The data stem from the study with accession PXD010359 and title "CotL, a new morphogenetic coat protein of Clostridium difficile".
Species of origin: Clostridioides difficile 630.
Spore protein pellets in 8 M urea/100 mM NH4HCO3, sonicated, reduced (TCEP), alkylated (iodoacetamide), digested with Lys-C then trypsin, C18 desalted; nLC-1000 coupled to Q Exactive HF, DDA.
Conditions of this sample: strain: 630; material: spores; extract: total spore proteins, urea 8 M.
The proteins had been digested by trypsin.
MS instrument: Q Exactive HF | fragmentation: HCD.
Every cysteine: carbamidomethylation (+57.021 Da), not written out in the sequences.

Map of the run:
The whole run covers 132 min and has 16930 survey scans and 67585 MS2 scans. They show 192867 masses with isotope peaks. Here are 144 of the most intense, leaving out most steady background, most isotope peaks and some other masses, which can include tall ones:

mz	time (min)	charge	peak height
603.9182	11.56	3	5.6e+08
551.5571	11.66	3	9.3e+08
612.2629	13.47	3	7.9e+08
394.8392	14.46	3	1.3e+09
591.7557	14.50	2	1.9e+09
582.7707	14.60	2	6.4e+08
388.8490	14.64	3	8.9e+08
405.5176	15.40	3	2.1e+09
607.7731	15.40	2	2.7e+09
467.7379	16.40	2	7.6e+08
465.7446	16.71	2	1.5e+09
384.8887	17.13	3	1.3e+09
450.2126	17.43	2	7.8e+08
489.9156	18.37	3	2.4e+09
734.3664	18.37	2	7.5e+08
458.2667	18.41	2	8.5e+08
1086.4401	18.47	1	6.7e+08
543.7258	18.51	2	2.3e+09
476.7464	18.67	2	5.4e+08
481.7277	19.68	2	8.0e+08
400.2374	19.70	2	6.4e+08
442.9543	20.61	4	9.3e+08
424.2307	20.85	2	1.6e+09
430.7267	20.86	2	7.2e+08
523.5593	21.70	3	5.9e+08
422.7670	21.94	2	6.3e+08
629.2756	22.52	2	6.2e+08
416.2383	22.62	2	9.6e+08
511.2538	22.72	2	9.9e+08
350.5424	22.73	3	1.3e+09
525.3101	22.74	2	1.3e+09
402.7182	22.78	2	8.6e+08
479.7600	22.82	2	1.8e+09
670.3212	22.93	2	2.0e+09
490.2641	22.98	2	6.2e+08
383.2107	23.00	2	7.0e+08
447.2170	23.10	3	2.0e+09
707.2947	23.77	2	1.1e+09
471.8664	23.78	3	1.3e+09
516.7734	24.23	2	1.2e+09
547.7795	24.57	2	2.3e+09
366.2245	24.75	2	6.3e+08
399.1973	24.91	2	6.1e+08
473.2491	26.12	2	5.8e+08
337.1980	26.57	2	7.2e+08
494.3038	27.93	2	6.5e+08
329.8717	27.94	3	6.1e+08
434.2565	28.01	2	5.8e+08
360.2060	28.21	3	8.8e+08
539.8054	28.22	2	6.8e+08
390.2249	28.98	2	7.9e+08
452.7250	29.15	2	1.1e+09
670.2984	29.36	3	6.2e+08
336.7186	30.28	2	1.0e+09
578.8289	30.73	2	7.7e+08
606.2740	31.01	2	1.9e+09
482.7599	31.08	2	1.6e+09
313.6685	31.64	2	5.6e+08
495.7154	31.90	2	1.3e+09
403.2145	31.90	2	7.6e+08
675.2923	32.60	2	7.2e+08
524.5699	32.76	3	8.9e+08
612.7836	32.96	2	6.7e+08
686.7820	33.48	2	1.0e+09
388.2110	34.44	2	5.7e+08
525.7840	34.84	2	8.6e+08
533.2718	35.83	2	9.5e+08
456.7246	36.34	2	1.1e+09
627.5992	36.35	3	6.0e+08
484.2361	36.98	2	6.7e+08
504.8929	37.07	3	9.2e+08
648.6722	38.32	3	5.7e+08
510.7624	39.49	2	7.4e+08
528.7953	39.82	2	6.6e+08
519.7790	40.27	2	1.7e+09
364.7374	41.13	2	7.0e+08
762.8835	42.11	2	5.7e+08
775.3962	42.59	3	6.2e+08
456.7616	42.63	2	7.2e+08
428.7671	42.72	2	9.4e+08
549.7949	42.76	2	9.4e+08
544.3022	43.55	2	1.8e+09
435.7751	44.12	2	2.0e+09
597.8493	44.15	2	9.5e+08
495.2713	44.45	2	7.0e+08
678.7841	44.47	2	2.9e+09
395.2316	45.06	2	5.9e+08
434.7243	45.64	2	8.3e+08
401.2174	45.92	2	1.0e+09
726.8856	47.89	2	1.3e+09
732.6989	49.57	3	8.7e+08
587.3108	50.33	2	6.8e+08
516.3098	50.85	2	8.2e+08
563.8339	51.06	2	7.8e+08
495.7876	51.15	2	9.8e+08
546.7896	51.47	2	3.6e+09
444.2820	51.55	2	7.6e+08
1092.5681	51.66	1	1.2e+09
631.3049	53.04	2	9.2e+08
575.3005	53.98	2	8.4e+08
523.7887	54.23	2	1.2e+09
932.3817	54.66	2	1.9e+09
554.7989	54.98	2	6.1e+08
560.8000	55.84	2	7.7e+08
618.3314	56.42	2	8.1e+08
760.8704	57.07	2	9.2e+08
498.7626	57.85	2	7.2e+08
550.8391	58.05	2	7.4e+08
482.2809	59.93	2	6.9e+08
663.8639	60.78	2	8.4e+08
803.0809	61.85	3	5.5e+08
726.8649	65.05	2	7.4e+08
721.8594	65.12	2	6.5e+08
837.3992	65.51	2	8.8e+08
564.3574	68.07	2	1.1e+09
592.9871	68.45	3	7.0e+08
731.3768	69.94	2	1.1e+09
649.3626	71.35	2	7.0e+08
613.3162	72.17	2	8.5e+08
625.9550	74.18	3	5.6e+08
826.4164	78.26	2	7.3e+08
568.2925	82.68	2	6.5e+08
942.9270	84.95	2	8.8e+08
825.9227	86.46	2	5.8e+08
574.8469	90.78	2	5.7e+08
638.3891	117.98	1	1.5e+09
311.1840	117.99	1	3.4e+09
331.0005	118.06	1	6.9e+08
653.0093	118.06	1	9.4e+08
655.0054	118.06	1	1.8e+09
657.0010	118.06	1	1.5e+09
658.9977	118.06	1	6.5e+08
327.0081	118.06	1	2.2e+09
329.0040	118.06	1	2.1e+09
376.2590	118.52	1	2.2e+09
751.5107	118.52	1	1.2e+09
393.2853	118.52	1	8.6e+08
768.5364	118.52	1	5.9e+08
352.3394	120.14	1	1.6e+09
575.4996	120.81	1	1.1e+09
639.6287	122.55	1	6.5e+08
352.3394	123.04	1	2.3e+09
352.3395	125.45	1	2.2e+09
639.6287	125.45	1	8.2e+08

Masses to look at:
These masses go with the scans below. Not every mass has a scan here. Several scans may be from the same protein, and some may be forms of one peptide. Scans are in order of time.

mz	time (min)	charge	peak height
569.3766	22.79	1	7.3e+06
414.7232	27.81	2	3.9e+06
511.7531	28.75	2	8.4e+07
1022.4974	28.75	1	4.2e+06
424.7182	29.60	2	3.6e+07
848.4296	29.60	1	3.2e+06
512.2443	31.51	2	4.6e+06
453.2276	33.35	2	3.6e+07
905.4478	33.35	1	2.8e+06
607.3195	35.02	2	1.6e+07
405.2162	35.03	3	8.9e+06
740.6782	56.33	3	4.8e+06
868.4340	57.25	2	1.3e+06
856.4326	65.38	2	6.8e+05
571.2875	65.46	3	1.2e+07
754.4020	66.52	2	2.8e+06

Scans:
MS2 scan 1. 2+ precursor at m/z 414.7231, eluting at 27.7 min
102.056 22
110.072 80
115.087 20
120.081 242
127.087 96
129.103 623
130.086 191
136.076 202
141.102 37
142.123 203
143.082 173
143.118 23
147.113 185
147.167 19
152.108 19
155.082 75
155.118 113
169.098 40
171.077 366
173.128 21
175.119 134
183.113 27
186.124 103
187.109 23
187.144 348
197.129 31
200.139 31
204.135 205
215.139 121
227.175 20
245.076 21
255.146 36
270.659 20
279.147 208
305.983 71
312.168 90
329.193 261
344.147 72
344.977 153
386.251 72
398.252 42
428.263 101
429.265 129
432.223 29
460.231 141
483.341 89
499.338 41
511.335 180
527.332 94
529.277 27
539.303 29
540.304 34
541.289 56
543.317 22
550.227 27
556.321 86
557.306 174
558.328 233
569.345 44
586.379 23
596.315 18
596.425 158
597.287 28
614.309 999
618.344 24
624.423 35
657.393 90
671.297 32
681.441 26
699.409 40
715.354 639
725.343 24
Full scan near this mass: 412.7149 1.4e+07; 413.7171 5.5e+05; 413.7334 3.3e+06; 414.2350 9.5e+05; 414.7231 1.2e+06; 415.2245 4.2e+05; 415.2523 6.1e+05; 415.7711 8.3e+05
Potential peptides:
  ITGPMGPR - strong, 95%
Protein: Exosporium glycoprotein (bclA1, Q18D69)
Peak identities: 175.119 y1 | 187.144 a2 | 197.129 b2-H2O | 215.139 b2 | 255.146 y2-NH3 | 279.147 y5++ | 312.168 y3-NH3 | 329.193 y3 | 460.231 y4 | 597.287 y6-NH3 | 614.309 y6 | 715.354 y7

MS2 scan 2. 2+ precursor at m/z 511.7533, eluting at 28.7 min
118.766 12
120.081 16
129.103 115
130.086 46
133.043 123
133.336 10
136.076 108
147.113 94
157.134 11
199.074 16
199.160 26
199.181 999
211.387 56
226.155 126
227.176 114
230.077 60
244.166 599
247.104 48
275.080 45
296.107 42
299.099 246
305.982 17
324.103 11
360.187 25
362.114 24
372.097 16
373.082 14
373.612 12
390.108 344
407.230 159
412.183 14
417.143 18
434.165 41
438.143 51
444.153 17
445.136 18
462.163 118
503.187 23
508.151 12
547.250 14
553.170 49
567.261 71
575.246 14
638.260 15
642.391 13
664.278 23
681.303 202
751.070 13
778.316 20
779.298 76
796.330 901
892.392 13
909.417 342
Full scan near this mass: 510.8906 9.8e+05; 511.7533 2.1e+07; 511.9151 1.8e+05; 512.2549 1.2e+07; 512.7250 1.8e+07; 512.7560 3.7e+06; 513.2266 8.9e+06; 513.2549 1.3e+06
Potential peptides:
  IIDNCYPK - very strong, 99%
Protein: Exosporium glycoprotein (bclA1, Q18D69)
Peak identities: 129.103 y1-H2O | 130.086 y1-NH3 | 133.043 immonium C(cam) | 136.076 immonium Y | 147.113 y1 | 199.181 a2 | 226.155 y2-H2O | 227.176 b2 | 230.077 DN internal | 244.166 y2 | 275.080 NC internal | 296.107 CY-CO internal | 324.103 CY internal | 390.108 DNC internal | 407.230 y3 | 438.143 NCY internal | 553.170 DNCY internal | 567.261 y4 | 664.278 y5-NH3 | 681.303 y5 | 778.316 y6-H2O | 779.298 y6-NH3 | 796.330 y6 | 892.392 y7-NH3 | 909.417 y7

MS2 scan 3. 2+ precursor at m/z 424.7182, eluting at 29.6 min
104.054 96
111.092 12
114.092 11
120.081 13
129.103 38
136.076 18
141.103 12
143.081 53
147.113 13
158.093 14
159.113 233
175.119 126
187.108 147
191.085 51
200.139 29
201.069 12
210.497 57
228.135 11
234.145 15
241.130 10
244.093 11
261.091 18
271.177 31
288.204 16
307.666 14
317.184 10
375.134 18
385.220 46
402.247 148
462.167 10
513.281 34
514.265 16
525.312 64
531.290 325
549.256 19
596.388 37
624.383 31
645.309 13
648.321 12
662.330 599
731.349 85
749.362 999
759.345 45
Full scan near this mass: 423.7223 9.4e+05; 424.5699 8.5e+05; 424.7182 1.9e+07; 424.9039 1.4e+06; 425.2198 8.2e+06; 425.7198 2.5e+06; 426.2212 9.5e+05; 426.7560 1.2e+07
Potential peptides:
  VSMENIR - very strong, 99%
Protein: Exosporium glycoprotein (bclA1, Q18D69)
Peak identities: 104.054 immonium M | 158.093 y1-NH3 | 159.113 a2 | 175.119 y1 | 187.108 b2 | 200.139 NI-CO internal | 228.135 NI internal | 244.093 EN internal | 261.091 ME internal | 271.177 y2-NH3 | 288.204 y2 | 375.134 MEN internal | 385.220 y3-NH3 | 402.247 y3 | 462.167 SMEN internal | 513.281 y4-H2O | 514.265 y4-NH3 | 531.290 y4 | 645.309 y5-NH3 | 662.330 y5 | 731.349 y6-H2O | 749.362 y6

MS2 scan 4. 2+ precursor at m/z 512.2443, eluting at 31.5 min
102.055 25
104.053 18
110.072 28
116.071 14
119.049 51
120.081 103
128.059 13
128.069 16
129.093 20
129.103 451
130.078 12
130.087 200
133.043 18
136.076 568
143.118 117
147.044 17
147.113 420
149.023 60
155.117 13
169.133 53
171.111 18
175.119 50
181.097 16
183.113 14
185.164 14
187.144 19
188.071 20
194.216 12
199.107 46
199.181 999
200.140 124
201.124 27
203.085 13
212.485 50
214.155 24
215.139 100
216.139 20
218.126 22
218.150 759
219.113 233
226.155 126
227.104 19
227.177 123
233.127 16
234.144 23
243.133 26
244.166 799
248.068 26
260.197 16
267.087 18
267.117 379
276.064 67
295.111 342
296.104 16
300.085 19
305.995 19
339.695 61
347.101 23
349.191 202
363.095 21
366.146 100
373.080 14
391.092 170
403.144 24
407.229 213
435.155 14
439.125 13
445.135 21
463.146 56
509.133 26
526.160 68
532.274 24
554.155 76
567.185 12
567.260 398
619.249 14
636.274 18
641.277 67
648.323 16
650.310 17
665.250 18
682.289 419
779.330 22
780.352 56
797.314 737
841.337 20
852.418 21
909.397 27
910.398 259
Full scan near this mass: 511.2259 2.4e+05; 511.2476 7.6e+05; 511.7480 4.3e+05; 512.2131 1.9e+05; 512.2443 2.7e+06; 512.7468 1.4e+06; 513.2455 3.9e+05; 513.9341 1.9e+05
Compared with scan 2, this peptide measures about 0.98 Da heavier. The peaks in common include scan 2's b2, y1, y2, y3 and y4. Moved by the same mass: that scan's y5 to 682.289, y6 to 797.314, y7 to 910.398.
Potential peptides:
  IIDN(+0.98)CYPK - very strong, 99%
Protein: Exosporium glycoprotein (bclA1, Q18D69)
Peak identities: 129.103 y1-H2O | 130.087 y1-NH3 | 133.043 immonium C(cam) | 136.076 immonium Y | 147.113 y1 | 199.181 a2 | 226.155 y2-H2O | 227.177 b2 | 244.166 y2 | 248.068 N(+0.98)C-CO internal | 276.064 N(+0.98)C internal | 391.092 DN(+0.98)C internal | 407.229 y3 | 554.155 DN(+0.98)CY internal | 567.260 y4 | 682.289 y5 | 797.314 y6 | 910.398 y7

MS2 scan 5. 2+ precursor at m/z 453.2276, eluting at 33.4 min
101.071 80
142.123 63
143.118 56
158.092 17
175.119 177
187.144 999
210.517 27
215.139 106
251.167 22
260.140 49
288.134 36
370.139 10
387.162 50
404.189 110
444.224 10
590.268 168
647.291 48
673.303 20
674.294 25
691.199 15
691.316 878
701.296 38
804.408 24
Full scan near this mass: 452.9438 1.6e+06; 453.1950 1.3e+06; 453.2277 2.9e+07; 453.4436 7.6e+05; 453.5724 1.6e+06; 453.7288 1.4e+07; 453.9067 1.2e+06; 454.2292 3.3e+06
Potential peptides:
  TITWNDR - very strong, 99%
Protein: Exosporium glycoprotein (bclA1, Q18D69)
Peak identities: 158.092 y1-NH3 | 175.119 y1 | 187.144 a2 | 215.139 b2 | 260.140 TW-CO internal | 288.134 TW internal | 387.162 y3-NH3 | 404.189 y3 | 444.224 prec-H2O++ | 590.268 y4 | 673.303 y5-H2O | 674.294 y5-NH3 | 691.316 y5 | 804.408 y6

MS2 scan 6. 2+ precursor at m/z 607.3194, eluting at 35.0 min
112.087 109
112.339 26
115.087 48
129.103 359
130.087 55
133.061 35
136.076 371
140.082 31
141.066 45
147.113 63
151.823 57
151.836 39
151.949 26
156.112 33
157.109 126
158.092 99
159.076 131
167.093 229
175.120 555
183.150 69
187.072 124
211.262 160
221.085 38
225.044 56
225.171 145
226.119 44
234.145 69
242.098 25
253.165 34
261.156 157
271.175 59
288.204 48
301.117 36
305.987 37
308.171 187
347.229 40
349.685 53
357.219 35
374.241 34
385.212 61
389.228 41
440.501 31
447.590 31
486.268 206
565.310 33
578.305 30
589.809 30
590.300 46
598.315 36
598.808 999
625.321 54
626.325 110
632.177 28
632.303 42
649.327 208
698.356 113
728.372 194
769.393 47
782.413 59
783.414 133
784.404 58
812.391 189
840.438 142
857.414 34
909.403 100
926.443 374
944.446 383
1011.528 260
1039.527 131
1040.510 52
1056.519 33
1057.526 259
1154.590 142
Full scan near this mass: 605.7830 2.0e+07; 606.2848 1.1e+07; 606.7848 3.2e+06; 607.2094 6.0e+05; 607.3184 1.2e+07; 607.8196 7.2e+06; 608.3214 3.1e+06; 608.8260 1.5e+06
Potential peptides:
  RISEYYNLR - very strong, 99%
Protein: Exosporium glycoprotein (bclA1, Q18D69)
Peak identities: 112.087 immonium R-NH3 | 136.076 immonium Y | 157.109 y1-H2O | 158.092 y1-NH3 | 175.120 y1 | 253.165 b2-NH3 | 271.175 y2-NH3 | 288.204 y2 | 357.219 b3 | 385.212 y3-NH3 | 486.268 b4 | 565.310 y4 | 598.315 prec-H2O++ | 598.808 prec-NH3++ | 632.303 b5-NH3 | 649.327 b5 | 728.372 y5 | 812.391 b6 | 857.414 y6 | 909.403 b7-NH3 | 926.443 b7 | 944.446 y7 | 1011.528 a8 | 1039.527 b8 | 1040.510 y8-NH3 | 1057.526 y8

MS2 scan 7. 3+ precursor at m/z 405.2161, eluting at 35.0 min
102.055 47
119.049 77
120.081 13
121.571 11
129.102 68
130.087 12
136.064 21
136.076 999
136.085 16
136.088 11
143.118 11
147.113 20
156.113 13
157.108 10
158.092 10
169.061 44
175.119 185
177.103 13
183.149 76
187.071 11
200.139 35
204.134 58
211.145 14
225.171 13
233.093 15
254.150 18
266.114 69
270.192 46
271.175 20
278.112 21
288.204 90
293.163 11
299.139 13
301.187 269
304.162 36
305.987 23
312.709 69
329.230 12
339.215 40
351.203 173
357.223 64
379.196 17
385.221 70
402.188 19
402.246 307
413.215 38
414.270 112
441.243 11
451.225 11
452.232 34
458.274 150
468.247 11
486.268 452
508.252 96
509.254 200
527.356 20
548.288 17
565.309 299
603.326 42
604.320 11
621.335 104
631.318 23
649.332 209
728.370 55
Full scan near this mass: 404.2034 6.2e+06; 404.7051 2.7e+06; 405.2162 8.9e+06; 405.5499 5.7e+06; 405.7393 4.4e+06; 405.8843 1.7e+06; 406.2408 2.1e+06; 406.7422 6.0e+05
Same neutral mass as scan 6, at another charge and at about the same time. Recurring here: scan 6's b3, b4, b5, y1, y2, y4 and y5.
Potential peptides:
  RISEYYNLR - very strong, 99%
Protein: Exosporium glycoprotein (bclA1, Q18D69)
Peak identities: 102.055 immonium E | 136.076 immonium Y | 157.108 y1-H2O | 158.092 y1-NH3 | 175.119 y1 | 270.192 b2 | 271.175 y2-NH3 | 278.112 YN internal | 288.204 y2 | 329.230 a3 | 339.215 b3-H2O | 357.223 b3 | 385.221 y3-NH3 | 402.246 y3 | 458.274 a4 | 486.268 b4 | 548.288 y4-NH3 | 565.309 y4 | 621.335 a5 | 631.318 b5-H2O | 649.332 b5 | 728.370 y5

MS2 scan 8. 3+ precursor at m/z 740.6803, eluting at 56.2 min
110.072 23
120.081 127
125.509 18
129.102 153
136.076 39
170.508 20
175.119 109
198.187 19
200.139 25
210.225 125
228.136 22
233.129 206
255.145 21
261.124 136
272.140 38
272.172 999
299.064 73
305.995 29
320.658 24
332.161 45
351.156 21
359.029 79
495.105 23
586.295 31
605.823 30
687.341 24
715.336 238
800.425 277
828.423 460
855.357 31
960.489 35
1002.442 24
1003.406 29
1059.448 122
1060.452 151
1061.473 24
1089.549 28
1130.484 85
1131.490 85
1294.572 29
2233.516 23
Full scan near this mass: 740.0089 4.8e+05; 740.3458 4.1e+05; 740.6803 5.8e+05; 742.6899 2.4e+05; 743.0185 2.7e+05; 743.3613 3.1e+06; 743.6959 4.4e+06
Potential peptides: unidentified

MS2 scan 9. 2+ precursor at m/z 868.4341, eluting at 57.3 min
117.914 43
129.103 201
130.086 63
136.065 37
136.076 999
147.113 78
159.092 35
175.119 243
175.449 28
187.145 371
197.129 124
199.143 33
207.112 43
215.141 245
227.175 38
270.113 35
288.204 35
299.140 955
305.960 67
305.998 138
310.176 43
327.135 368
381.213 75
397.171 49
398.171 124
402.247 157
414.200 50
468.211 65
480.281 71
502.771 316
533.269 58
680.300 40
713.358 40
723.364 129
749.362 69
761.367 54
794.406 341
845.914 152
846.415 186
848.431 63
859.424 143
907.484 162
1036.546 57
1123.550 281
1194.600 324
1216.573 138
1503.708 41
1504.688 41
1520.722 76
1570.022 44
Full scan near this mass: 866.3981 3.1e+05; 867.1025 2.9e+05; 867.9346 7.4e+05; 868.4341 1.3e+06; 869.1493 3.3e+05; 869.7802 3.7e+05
Potential peptides:
  TITWNDRVSMENIR picked at isotope +1 - very strong, 99%
Protein: Exosporium glycoprotein (bclA1, Q18D69)
Peak identities: 159.092 immonium W | 175.119 y1 | 187.145 a2 | 197.129 b2-H2O | 215.141 b2 | 288.204 y2 | 402.247 y3 | 502.771 y8++ | 749.362 y6 | 848.431 y7 | 859.424 prec-NH3++ | 1216.573 y10-NH3 | 1503.708 y12-NH3 | 1520.722 y12

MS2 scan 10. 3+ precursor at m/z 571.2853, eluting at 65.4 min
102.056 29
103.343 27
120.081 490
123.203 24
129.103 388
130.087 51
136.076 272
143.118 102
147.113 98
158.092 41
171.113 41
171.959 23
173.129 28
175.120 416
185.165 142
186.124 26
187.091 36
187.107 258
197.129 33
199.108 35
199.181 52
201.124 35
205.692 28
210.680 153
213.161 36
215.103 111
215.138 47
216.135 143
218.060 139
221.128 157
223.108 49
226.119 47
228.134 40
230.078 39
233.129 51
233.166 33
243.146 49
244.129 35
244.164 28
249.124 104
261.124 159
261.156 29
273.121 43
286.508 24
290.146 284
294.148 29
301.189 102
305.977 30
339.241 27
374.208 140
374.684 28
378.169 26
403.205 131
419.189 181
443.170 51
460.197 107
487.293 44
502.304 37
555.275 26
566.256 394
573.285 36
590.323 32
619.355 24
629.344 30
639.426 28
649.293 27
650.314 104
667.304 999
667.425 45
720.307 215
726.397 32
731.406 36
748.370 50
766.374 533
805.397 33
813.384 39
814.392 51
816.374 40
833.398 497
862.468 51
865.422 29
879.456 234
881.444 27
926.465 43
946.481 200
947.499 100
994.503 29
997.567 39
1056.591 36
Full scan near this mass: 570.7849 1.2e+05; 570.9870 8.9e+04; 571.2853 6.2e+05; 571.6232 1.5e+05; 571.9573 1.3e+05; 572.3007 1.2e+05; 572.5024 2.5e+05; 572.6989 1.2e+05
Potential peptides:
  GCNKPYILVTFEDR - very strong, 99%
Protein: Exosporium glycoprotein (bclA1, Q18D69)
Peak identities: 102.056 immonium E | 120.081 immonium F | 136.076 immonium Y | 158.092 y1-NH3 | 173.129 VT-CO internal | 175.120 y1 | 185.165 LV-CO internal | 201.124 VT internal | 213.161 LV internal | 218.060 b2 | 221.128 TF-CO internal | 233.129 PY-CO internal | 243.146 NK internal | 249.124 TF internal | 261.124 PY internal | 273.121 y2-NH3 | 290.146 y2 | 374.208 PYI internal | 374.684 y6-H2O++ | 378.169 TFE internal | 419.189 y3 | 443.170 b4-NH3 | 460.197 b4 | 487.293 PYIL internal | 502.304 KPYI internal | 566.256 y4 | 649.293 y5-H2O | 667.304 y5 | 720.307 b6 | 748.370 y6-H2O | 766.374 y6 | 805.397 a7 | 816.374 b7-NH3 | 833.398 b7 | 879.456 y7 | 946.481 b8

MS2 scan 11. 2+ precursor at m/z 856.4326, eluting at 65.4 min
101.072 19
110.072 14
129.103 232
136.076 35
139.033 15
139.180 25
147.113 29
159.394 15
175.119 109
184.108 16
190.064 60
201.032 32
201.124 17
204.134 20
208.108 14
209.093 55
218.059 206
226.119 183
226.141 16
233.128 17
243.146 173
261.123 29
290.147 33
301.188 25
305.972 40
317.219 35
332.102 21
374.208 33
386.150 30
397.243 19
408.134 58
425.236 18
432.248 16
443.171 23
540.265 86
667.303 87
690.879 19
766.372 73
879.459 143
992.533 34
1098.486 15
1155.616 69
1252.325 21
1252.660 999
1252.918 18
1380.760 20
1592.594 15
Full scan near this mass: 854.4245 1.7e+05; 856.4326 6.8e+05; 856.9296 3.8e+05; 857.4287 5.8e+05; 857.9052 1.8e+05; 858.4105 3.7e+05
Same neutral mass as scan 10, in a different charge state and at about the same time. Recurring here: that scan's b2, y1, y2, y5, y6 and y7.
Potential peptides:
  GCNKPYILVTFEDR - strong, 90%
Protein: Exosporium glycoprotein (bclA1, Q18D69)
Peak identities: 136.076 immonium Y | 175.119 y1 | 190.064 a2 | 201.124 VT internal | 218.059 b2 | 233.128 PY-CO internal | 243.146 NK internal | 261.123 PY internal | 290.147 y2 | 332.102 b3 | 374.208 PYI internal | 443.171 b4-NH3 | 667.303 y5 | 690.879 y11++ | 766.372 y6 | 879.459 y7 | 992.533 y8 | 1155.616 y9 | 1252.660 y10 | 1380.760 y11

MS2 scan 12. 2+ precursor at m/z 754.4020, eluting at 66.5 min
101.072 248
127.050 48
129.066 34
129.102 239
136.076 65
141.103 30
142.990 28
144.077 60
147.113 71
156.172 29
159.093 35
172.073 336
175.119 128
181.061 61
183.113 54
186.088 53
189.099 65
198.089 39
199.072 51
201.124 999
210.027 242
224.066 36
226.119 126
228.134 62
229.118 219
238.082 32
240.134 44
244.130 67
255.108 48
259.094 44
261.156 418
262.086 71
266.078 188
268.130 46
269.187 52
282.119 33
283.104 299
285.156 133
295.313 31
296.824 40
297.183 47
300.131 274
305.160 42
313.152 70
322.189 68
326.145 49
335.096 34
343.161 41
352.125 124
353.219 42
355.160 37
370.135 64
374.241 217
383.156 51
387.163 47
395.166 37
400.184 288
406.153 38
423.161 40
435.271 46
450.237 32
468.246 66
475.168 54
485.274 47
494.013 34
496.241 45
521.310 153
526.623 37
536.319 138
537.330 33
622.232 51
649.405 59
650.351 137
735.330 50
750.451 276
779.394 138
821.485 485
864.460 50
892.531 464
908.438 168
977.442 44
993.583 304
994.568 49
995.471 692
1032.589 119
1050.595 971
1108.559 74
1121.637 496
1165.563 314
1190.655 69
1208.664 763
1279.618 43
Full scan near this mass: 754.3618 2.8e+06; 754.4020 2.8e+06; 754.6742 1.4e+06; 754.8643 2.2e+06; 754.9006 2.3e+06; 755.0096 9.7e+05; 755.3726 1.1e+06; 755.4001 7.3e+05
Potential peptides:
  NGQSAGTAATLTIFR - strong, 90%
Protein: Exosporium glycoprotein (bclA1, Q18D69)
Peak identities: 101.072 immonium Q | 129.066 AG internal | 144.077 a2 | 172.073 b2 | 175.119 y1 | 186.088 GQ internal | 226.119 TAA-H2O internal | 244.130 TAA internal | 282.119 b3-H2O | 283.104 b3-NH3 | 300.131 b3 | 305.160 y2-NH3 | 322.189 y2 | 370.135 b4-NH3 | 387.163 b4 | 435.271 y3 | 536.319 y4 | 649.405 y5 | 750.451 y6 | 821.485 y7 | 892.531 y8 | 993.583 y9 | 1032.589 y10-H2O | 1050.595 y10 | 1121.637 y11 | 1190.655 y12-H2O | 1208.664 y12
Likely interfering peptide: DLNGLSEEEFINK, charge 2, m/z 754.37; its peaks: 147.113 y1 | 229.118 b2 | 261.156 y2 | 343.161 b3 | 374.241 y3 | 400.184 b4 | 521.310 y4 | 650.351 y5 | 779.394 y6 | 908.438 y7 | 995.471 y8 | 1108.559 y9 | 1279.618 y11

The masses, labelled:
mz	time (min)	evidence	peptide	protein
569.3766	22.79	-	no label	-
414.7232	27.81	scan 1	ITGPMGPR	bclA1
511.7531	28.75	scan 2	IIDNCYPK	bclA1
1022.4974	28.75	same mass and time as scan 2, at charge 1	IIDNCYPK	bclA1
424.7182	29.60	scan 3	VSMENIR	bclA1
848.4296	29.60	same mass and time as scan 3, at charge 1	VSMENIR	bclA1
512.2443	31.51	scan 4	IIDN(+0.98)CYPK	bclA1
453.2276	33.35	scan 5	TITWNDR	bclA1
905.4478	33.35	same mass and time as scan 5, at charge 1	TITWNDR	bclA1
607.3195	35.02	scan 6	RISEYYNLR	bclA1
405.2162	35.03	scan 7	RISEYYNLR	bclA1
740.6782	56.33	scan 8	no label	-
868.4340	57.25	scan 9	TITWNDRVSMENIR picked at isotope +1	bclA1
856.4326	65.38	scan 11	GCNKPYILVTFEDR	bclA1
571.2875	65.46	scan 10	GCNKPYILVTFEDR	bclA1
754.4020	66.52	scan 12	NGQSAGTAATLTIFR	bclA1

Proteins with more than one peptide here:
- Scans 1, 2, 3, 4, 5, 6, 7, 9, 10, 11 and 12: 8 peptides of Exosporium glycoprotein (bclA1, Q18D69). These scans cover residues 88-110, 163-184, 192-199 and 672-686 of its 693 residues.